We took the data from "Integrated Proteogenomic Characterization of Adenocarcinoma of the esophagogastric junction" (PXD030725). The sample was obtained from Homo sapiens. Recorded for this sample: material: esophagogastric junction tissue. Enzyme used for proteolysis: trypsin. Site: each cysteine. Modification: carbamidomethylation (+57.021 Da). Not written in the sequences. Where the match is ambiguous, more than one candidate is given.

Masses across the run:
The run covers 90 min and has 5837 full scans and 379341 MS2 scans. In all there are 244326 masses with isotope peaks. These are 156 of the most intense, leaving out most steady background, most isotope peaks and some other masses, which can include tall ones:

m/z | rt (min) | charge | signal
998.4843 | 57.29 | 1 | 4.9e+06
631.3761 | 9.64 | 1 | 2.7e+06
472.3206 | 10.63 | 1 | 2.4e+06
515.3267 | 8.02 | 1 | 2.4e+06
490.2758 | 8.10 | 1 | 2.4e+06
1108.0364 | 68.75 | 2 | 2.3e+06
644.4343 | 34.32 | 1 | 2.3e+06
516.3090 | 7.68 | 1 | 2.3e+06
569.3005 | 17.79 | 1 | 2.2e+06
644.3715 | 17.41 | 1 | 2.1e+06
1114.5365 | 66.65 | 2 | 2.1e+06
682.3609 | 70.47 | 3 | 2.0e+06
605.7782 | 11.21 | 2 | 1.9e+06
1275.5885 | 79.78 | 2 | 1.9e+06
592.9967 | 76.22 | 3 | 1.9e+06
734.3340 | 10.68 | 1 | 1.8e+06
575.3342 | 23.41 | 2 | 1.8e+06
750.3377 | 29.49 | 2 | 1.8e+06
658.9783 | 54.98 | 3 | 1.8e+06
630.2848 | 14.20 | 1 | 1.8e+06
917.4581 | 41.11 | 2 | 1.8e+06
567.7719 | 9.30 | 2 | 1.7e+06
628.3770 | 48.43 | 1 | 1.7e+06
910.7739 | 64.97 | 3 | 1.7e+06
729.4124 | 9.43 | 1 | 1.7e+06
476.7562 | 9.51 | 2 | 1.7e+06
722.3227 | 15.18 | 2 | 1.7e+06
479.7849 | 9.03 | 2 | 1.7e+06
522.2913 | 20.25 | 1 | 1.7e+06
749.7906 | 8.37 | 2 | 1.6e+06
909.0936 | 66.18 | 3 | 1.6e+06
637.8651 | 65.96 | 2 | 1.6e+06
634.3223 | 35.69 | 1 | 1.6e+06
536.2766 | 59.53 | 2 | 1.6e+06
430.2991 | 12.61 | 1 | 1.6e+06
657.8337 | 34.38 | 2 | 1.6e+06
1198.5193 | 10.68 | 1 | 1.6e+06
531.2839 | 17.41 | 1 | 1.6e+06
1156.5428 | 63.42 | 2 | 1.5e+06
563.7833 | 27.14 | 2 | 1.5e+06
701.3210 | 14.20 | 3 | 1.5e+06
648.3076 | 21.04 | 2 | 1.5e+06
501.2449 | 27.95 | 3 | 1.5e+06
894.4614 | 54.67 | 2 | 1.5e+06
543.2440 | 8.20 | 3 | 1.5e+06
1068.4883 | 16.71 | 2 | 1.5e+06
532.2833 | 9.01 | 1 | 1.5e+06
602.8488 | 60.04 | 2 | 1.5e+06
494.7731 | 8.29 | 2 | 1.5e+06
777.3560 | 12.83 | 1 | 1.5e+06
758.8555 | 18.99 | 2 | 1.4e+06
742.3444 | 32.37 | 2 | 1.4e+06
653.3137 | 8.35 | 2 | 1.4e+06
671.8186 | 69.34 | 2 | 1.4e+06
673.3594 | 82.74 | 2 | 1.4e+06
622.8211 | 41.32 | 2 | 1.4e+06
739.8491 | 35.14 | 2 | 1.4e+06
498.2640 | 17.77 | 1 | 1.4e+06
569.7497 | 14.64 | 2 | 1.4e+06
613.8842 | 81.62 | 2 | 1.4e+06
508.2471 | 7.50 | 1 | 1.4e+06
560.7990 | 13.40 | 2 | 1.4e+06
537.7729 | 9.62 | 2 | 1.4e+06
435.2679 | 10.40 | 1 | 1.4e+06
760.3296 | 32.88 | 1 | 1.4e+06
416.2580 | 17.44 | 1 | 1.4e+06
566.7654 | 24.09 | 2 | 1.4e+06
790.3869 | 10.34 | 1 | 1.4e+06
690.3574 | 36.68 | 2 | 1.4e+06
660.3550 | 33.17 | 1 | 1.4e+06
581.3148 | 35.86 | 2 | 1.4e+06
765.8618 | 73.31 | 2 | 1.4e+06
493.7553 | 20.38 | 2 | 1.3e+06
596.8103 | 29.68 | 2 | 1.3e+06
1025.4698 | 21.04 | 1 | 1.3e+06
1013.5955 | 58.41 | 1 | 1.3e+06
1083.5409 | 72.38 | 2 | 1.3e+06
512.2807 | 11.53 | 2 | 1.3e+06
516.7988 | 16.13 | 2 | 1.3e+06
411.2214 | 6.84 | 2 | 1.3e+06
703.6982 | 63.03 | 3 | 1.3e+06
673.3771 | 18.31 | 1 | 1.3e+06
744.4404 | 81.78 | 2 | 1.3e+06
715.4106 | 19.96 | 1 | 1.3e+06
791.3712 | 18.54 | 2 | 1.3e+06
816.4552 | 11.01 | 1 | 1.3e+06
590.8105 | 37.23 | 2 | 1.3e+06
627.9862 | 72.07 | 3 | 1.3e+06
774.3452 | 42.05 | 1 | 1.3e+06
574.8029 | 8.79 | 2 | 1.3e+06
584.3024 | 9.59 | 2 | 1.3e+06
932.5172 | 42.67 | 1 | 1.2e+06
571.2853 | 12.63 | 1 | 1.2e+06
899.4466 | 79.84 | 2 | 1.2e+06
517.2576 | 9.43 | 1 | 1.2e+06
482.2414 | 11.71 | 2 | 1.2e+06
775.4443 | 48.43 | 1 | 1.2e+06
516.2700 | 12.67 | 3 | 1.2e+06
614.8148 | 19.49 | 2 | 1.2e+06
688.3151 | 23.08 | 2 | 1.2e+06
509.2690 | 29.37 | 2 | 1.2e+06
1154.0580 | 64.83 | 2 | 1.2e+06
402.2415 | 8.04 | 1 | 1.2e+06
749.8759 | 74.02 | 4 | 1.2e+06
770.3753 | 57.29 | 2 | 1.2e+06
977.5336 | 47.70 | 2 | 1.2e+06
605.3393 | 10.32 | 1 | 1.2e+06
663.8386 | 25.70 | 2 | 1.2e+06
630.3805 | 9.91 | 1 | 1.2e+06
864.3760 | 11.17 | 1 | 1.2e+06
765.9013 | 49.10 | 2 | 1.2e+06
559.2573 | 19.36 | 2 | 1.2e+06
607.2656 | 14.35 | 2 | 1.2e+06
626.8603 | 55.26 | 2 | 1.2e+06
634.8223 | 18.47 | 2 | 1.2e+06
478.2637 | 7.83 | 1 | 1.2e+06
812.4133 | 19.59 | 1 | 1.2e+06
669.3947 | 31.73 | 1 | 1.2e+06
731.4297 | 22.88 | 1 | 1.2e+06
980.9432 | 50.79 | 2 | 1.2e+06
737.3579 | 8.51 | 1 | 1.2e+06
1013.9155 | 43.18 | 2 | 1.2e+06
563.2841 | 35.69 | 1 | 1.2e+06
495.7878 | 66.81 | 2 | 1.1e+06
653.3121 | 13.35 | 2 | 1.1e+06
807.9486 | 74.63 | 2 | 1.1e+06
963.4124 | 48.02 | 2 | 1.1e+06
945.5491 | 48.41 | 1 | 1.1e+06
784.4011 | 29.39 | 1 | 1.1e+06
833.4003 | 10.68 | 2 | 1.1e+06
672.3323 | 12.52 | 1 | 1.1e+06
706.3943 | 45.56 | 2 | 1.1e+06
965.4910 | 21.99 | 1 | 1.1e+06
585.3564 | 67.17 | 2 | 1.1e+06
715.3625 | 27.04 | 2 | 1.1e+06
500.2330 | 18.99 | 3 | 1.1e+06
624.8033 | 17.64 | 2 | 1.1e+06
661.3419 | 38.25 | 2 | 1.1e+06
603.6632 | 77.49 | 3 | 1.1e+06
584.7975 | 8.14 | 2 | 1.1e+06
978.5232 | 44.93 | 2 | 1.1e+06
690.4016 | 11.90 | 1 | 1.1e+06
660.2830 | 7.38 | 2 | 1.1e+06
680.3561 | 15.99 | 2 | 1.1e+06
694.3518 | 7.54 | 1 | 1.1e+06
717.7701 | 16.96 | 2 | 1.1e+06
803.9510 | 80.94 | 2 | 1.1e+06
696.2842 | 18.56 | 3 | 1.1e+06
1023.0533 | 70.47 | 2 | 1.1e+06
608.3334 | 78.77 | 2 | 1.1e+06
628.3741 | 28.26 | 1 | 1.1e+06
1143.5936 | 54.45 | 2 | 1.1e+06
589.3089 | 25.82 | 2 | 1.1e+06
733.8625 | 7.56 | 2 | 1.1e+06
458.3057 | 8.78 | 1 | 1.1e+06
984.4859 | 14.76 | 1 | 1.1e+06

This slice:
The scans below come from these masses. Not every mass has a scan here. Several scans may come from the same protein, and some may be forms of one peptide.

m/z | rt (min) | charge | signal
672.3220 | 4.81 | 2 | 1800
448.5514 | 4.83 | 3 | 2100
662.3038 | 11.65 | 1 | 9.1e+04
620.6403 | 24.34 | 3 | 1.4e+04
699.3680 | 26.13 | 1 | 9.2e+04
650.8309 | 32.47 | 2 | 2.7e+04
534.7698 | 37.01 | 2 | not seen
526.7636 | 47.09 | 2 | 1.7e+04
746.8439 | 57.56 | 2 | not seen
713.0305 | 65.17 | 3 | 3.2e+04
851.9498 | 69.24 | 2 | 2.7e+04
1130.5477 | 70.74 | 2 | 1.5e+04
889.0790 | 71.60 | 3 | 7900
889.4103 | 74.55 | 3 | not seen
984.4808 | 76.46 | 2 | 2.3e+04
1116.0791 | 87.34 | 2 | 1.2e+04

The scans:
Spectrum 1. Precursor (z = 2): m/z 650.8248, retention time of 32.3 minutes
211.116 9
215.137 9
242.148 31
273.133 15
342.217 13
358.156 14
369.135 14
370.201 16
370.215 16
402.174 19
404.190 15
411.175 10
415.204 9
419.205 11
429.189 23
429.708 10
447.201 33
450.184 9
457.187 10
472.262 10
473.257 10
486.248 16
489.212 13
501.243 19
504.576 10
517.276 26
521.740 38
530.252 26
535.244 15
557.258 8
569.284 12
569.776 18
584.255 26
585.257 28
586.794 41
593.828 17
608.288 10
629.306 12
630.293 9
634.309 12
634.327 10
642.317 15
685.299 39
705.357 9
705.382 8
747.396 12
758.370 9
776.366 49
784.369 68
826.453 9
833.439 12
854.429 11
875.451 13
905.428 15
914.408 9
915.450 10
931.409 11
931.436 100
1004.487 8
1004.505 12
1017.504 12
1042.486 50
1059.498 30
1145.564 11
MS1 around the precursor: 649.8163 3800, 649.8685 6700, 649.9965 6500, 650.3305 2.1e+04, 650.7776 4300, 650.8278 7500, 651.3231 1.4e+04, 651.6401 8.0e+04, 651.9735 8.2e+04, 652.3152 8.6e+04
Best hit: GAIQFVTHYQH (99%)
Protein: Protein transport protein Sec23B (SEC23B, Q15437)
Interpreted peaks:
447.201: y3+
584.255: y4+
685.299: y5+
784.369: y6+
931.436: y7+
1059.498: y8+
530.252: y8++
586.794: y9++
242.148: b3+
517.276: b5+
1017.504: b9+
1145.564: b10+
429.189: y3-H2O+
914.408: y7-NH3+
1042.486: y8-NH3+
521.740: y8-NH3++
642.317: precursor-NH3++
402.174: internal-THY
501.243: internal-VTHY

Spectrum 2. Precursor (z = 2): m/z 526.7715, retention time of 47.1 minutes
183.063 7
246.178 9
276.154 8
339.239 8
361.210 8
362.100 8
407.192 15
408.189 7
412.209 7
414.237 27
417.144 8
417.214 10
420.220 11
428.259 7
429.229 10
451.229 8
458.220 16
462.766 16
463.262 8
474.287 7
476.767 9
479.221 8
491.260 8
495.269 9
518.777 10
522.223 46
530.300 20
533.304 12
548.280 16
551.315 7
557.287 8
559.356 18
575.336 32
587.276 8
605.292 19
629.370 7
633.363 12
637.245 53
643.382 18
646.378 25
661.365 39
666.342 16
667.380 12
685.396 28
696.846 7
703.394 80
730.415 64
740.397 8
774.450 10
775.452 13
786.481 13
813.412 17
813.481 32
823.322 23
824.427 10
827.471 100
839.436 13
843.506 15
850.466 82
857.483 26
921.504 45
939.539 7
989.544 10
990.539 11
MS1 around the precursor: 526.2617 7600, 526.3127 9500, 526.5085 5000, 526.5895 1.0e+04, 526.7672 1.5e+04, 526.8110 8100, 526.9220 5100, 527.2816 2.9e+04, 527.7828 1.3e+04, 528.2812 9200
Best hit: MAFGATLDVK (99%)
Protein: Protein transport protein Sec23B (SEC23B, Q15437)
Interpreted peaks:
246.178: y2+
361.210: y3+
474.287: y4+
575.336: y5+
646.378: y6+
703.394: y7+
850.466: y8+
921.504: y9+
685.396: y7-H2O+
429.229: internal-TLDV

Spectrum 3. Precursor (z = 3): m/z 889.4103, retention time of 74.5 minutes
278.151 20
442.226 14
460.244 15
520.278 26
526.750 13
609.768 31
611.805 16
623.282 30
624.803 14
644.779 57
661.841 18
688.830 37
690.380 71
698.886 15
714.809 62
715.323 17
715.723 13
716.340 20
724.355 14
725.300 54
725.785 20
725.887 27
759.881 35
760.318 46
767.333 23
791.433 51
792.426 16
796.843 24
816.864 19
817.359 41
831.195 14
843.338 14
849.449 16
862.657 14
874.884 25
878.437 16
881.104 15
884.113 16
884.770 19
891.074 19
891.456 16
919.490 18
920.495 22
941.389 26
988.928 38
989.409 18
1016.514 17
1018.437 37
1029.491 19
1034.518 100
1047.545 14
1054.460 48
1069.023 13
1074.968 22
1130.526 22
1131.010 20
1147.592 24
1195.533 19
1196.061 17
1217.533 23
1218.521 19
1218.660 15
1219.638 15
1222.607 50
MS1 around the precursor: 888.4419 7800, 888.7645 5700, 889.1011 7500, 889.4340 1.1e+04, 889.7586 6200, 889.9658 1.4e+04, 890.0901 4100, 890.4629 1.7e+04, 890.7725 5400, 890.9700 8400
Best hit: TAAN(+0.98)GHCIDIYACALDQTGLLEMK (85%) or something unlisted (15%)
Protein: Protein transport protein Sec23B (SEC23B, Q15437)
Interpreted peaks:
278.151: y2+
520.278: y4+
690.380: y6+
791.433: y7+
919.490: y8+
460.244: y8++
1034.518: y9+
1147.592: y10+
1218.660: y11+
941.389: b9+
1054.460: b10+
1217.533: b11+
644.779: b12++
760.318: b14++
816.864: b15++
988.928: b18++
1130.526: b21++
1016.514: y9-H2O+
716.340: y13-H2O++

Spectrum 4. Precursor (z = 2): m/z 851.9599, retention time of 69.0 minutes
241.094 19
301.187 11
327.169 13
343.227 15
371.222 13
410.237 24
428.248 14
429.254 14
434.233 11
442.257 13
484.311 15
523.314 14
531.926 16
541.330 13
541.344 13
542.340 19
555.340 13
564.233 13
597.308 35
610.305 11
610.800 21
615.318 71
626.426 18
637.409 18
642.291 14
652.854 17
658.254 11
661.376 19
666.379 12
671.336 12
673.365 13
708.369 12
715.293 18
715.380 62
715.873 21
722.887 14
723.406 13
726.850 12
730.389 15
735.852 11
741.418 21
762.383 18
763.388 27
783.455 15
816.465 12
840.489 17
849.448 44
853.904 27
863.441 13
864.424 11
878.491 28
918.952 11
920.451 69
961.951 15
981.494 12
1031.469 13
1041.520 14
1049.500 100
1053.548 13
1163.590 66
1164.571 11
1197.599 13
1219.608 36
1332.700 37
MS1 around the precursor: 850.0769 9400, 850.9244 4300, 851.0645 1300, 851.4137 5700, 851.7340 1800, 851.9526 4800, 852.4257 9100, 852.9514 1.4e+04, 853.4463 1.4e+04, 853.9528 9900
Best hit: SIAVGLLEGTFPNTGAR (99%)
Protein: Protein transport protein Sec23B (SEC23B, Q15437)
Interpreted peaks:
615.318: y6+
762.383: y7+
863.441: y8+
920.451: y9+
1049.500: y10+
1332.700: y13+
371.222: b4+
428.248: b5+
541.330: b6+
783.455: b8+
840.489: b9+
597.308: y6-H2O+
1031.469: y10-H2O+
410.237: b5-H2O+
523.314: b6-H2O+

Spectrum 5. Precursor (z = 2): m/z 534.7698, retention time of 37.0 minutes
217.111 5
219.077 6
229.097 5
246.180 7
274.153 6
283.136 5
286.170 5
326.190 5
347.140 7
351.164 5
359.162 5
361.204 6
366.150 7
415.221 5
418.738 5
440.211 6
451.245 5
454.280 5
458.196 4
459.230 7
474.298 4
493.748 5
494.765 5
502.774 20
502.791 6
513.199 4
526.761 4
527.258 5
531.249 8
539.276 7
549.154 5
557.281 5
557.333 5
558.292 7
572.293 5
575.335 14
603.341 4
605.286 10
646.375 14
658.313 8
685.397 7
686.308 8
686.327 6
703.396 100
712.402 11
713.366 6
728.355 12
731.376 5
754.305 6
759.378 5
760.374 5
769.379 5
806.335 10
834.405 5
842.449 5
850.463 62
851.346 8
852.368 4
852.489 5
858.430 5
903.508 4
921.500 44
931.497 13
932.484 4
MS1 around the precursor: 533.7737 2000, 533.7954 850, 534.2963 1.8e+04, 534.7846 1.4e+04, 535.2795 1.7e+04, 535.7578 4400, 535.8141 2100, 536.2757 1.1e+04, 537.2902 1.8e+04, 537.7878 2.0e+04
Relative to scan 2, the neutral mass is about 16.00 Da heavier. Shared peaks include scan 2's y2+, y3+, y4+, y5+, y6+, y7+, y8+ and y9+.
Best hit: M(+15.99)AFGATLDVK (99%)
Protein: Protein transport protein Sec23B (SEC23B, Q15437)
Interpreted peaks:
246.180: y2+
361.204: y3+
474.298: y4+
575.335: y5+
646.375: y6+
703.396: y7+
850.463: y8+
921.500: y9+
219.077: b2+
366.150: b3+
557.333: y5-H2O+
685.397: y7-H2O+
903.508: y9-H2O+
858.430: b9-CH4SO+
502.774: precursor-CH4SO++

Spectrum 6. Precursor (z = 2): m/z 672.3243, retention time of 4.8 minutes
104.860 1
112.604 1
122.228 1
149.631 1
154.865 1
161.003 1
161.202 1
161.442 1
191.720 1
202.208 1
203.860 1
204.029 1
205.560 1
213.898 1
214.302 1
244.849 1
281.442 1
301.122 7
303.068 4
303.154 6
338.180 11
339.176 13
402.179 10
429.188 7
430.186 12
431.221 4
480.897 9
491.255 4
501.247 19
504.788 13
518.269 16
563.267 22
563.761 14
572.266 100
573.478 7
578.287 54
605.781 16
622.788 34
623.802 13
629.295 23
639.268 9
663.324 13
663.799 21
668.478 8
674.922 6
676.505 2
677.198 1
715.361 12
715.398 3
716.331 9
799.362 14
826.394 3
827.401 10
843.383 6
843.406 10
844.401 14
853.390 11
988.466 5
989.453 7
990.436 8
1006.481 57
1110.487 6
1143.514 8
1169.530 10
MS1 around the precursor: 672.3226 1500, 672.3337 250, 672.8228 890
Best hit: VTHYQHSSTQR (99%)
Protein: Protein transport protein Sec23B (SEC23B, Q15437)
Interpreted peaks:
491.255: y4+
578.287: y5+
843.406: y7+
1143.514: y9+
572.266: y9++
622.788: y10++
338.180: b3+
501.247: b4+
629.295: b5+
853.390: b7+
1169.530: b10+
988.466: y8-H2O+
989.453: y8-NH3+
563.267: y9-H2O++
563.761: y9-NH3++
663.324: precursor-H2O++
429.188: internal-HYQ

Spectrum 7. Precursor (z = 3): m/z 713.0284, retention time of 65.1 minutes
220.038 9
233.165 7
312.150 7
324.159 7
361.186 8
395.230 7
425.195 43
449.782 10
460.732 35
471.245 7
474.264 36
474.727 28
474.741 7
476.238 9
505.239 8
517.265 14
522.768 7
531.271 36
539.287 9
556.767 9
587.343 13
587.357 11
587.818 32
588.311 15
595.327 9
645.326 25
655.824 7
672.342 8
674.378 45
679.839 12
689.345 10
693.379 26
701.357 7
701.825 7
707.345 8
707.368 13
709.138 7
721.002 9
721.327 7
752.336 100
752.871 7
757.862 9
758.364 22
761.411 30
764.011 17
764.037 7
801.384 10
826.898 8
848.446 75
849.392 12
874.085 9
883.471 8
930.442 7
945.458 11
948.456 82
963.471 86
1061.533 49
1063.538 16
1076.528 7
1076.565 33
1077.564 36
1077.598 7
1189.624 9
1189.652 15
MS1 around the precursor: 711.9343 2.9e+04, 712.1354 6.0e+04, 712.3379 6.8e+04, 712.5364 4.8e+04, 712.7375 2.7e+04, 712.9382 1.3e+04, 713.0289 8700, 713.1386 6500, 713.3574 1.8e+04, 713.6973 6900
Best hit: SFHGPPEPVLLDSSSILADR (99%)
Protein: Protein transport protein Sec23B (SEC23B, Q15437)
Interpreted peaks:
361.186: y3+
474.264: y4+
587.357: y5+
674.378: y6+
761.411: y7+
848.446: y8+
963.471: y9+
1076.565: y10+
1189.652: y11+
595.327: y11++
693.379: y13++
883.471: y17++
312.150: b6++
752.336: b7+
849.392: b8+
425.195: b8++
948.456: b9+
474.727: b9++
1061.533: b10+
531.271: b10++
587.818: b11++
645.326: b12++
945.458: y9-H2O+
930.442: b9-H2O+
679.839: b13-H2O++
707.368: precursor-NH3+++
1077.564: y10+ 13C

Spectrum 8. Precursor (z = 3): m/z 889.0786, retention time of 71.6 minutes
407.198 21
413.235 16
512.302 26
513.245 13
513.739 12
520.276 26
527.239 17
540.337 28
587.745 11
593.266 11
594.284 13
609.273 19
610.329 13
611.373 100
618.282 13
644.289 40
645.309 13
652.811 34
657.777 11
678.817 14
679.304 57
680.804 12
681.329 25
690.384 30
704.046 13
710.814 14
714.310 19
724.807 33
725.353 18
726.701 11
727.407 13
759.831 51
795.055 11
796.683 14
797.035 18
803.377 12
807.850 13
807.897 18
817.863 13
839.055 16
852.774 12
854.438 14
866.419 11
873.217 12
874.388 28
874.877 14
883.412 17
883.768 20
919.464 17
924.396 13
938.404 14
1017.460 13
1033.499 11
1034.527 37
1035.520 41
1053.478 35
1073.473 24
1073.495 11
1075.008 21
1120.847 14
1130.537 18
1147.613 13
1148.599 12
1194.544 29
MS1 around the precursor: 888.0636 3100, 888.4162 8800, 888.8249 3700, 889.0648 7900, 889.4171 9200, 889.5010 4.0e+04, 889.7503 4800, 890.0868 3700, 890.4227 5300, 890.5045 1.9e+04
Relative to scan 3, this peptide measures about 1.00 Da lighter. Recurring here: scan 3's y4+, y6+, y9+ and y10+. Moved by the same mass, divided by the ion's charge: scan 3's b10+ to 1053.478, b12++ to 644.289, b14++ to 759.831.
Best hit: TAANGHCIDIYACALDQTGLLEMK (90%)
Protein: Protein transport protein Sec23B (SEC23B, Q15437)
Interpreted peaks:
407.198: y3+
520.276: y4+
690.384: y6+
1034.527: y9+
1147.613: y10+
725.353: y13++
1053.478: b10+
527.239: b10++
644.289: b12++
759.831: b14++
1073.495: b20++
1194.544: b22++
681.329: y12-NH3++
854.438: y15-H2O++
807.850: b15-NH3++
883.412: precursor-NH3+++

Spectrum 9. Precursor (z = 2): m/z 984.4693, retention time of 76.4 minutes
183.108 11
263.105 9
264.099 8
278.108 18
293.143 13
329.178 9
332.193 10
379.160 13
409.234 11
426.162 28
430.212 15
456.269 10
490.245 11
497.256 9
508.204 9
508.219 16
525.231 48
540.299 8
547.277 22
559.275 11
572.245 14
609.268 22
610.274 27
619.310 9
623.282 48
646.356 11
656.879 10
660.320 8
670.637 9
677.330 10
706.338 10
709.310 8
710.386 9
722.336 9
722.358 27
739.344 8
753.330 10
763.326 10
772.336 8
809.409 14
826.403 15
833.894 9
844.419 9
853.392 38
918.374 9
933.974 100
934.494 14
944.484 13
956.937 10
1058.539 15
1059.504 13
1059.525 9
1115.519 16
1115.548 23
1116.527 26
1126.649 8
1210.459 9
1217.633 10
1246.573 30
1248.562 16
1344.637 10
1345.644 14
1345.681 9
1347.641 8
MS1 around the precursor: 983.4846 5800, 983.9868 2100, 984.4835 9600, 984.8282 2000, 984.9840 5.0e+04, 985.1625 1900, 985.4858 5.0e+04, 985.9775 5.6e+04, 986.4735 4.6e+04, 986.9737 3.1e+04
Best hit: LTGGYMVMGDSFNTSLFK (45%) or something unlisted (55%)
Protein: Protein transport protein Sec23B (SEC23B, Q15437) (or a close relative), if the peptide is right
Interpreted peaks:
1115.548: y10+
1246.573: y11+
1345.644: y12+
329.178: b4+
623.282: b6+
722.358: b7+
853.392: b8+

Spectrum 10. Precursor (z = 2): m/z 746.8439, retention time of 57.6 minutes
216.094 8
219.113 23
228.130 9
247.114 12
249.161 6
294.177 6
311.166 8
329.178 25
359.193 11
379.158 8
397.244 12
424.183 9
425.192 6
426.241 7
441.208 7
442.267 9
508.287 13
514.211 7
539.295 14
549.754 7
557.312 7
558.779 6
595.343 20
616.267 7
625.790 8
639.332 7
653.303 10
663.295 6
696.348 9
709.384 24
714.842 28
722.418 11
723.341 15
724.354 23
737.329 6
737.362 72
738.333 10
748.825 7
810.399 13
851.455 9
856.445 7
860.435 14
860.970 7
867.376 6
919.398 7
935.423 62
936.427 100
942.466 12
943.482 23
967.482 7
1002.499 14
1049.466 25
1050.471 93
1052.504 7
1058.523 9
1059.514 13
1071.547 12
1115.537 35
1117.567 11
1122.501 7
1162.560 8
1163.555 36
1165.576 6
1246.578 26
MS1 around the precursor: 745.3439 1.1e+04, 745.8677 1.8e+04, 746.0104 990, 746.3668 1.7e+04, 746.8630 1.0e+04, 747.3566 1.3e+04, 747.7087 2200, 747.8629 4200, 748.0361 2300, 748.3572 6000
Best hit: M(+15.99)VMGDSFNTSLFK (98%)
Protein: Protein transport protein Sec23B (SEC23B, Q15437) (or a close relative)
Interpreted peaks:
294.177: y2+
595.343: y5+
709.384: y6+
856.445: y7+
943.482: y8+
1058.523: y9+
1115.537: y10+
1246.578: y11+
247.114: b2+
549.754: y10-NH3++
219.113: a2+
714.842: precursor-CH4SO++
738.333: precursor-NH3++

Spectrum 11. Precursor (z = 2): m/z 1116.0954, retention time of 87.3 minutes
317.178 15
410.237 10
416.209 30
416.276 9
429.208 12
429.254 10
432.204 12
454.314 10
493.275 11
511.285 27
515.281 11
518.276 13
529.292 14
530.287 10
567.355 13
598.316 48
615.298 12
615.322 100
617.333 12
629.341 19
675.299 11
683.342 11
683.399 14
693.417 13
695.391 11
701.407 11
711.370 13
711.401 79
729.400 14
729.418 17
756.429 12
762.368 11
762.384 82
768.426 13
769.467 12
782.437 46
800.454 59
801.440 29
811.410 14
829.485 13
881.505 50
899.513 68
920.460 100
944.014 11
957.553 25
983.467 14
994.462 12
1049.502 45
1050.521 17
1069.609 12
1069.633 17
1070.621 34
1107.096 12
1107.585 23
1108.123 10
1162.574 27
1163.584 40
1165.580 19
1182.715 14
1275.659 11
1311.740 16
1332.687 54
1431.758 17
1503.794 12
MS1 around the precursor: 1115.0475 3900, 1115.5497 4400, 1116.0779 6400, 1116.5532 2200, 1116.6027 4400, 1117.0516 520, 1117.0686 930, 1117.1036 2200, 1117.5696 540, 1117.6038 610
Relative to scan 4, this peptide measures about 528.27 Da heavier. The peaks in common include that scan's y6+, y7+, y9+, y10+ and y13+. Moved by the same mass: that scan's b4+ to 899.513 (b10+ here), b8+ to 1311.740 (b14+ here).
Best hit: STGVALSIAVGLLEGTFPNTGAR (99%)
Protein: Protein transport protein Sec23B (SEC23B, Q15437)
Interpreted peaks:
518.276: y5+
615.322: y6+
762.384: y7+
920.460: y9+
1049.502: y10+
1162.574: y11+
1275.659: y12+
1332.687: y13+
1431.758: y14+
944.014: y19++
416.209: b5+
529.292: b6+
729.418: b8+
800.454: b9+
899.513: b10+
1069.633: b12+
1182.715: b13+
1311.740: b14+
629.341: y12-H2O++
511.285: b6-H2O+
598.316: b7-H2O+
711.401: b8-H2O+
782.437: b9-H2O+
881.505: b10-H2O+
1107.096: precursor-H2O++
1107.585: precursor-NH3++
1163.584: y11+ 13C

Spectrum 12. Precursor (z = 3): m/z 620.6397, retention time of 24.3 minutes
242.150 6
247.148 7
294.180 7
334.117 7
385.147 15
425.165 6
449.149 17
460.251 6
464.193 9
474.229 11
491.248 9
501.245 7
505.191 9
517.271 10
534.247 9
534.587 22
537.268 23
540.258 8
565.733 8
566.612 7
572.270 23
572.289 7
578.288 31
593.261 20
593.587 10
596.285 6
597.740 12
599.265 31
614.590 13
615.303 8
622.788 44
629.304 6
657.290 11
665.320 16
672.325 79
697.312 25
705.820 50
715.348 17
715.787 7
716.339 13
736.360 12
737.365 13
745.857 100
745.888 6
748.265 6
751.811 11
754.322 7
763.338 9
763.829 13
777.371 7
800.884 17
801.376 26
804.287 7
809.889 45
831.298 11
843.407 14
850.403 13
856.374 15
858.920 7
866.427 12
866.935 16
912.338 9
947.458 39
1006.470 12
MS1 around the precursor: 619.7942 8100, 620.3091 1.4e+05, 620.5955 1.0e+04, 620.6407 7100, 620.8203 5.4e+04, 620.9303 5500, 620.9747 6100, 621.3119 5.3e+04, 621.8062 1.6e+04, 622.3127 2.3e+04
Against scan 6, this peptide measures about 516.26 Da heavier. The peaks in common include scan 6's y5+, y7+, y9++ and y10++.
Best hit: GAIQFVTHYQHSSTQR (99%)
Protein: Protein transport protein Sec23B (SEC23B, Q15437)
Interpreted peaks:
578.288: y5+
715.348: y6+
843.407: y7+
1006.470: y8+
572.270: y9++
622.788: y10++
672.325: y11++
745.857: y12++
809.889: y13++
540.258: y13+++
866.427: y14++
242.150: b3+
517.271: b5+
474.229: y4-NH3+
800.884: y13-H2O++
801.376: y13-NH3++
460.251: internal-AIQF
501.245: internal-VTHY
866.935: y14++ 13C
Probable second peptide in the scan: M(+15.99)WDPHNDPNAQGDAFK, charge 3, m/z 620.26; its peaks: y2+ 294.180, b3+ 449.149, y5+ 537.268, y6+ 665.320, y7+ 736.360, y8+ 850.403, y9+ 947.458

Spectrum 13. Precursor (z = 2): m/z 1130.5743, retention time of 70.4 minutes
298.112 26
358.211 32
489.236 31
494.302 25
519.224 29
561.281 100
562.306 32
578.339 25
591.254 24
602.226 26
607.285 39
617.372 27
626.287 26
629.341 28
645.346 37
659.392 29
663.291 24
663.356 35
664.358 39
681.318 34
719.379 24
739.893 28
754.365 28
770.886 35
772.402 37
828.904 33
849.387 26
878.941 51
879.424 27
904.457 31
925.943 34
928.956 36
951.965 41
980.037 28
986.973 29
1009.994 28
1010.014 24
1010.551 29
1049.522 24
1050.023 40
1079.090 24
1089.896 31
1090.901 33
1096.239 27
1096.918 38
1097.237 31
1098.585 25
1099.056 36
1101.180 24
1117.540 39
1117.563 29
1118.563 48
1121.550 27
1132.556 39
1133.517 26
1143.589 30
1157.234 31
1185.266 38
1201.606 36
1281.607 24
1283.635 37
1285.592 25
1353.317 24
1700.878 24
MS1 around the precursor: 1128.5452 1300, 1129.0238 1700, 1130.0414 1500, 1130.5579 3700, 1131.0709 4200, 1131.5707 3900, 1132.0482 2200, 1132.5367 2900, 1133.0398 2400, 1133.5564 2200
Best hit: IMLFTGGPPTQGPGM(+15.99)VVGDELK (60%) or something unlisted (40%)
Protein: Protein transport protein Sec23B (SEC23B, Q15437), if the peptide is right
Interpreted peaks:
561.281: y5+
1117.563: y11+
770.886: y15++
951.965: y19++
358.211: b3+
663.356: b6+
1143.589: b11+
645.346: b6-H2O+
1121.550: precursor-H2O++

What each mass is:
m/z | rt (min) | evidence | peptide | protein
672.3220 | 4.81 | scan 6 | VTHYQHSSTQR | SEC23B
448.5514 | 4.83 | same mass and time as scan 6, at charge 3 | VTHYQHSSTQR | SEC23B
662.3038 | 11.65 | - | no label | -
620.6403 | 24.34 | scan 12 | GAIQFVTHYQHSSTQR | SEC23B
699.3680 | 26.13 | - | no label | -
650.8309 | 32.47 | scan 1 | GAIQFVTHYQH | SEC23B
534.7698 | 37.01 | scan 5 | M(+15.99)AFGATLDVK | SEC23B
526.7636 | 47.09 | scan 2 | MAFGATLDVK | SEC23B
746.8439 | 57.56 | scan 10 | M(+15.99)VMGDSFNTSLFK | SEC23B (or a close relative)
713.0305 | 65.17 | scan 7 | SFHGPPEPVLLDSSSILADR | SEC23B
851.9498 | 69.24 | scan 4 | SIAVGLLEGTFPNTGAR | SEC23B
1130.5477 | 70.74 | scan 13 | IMLFTGGPPTQGPGM(+15.99)VVGDELK (uncertain) | SEC23B, if the peptide is right
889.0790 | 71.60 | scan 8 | TAANGHCIDIYACALDQTGLLEMK | SEC23B
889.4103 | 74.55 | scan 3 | TAAN(+0.98)GHCIDIYACALDQTGLLEMK | SEC23B
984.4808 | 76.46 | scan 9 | LTGGYMVMGDSFNTSLFK (only a guess) | SEC23B (or a close relative), if the peptide is right
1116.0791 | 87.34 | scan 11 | STGVALSIAVGLLEGTFPNTGAR | SEC23B

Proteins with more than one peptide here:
- Scans 1, 2, 3, 4, 5, 6, 7, 8, 10, 11 and 12: 9 peptides of Protein transport protein Sec23B (SEC23B, Q15437). These scans cover residues 265-287, 340-363, 373-385, 402-411, 479-494 and 629-648 of its 767 residues. 1 of the peptides could also come from a close relative. Scans 9 and 13 may belong here too.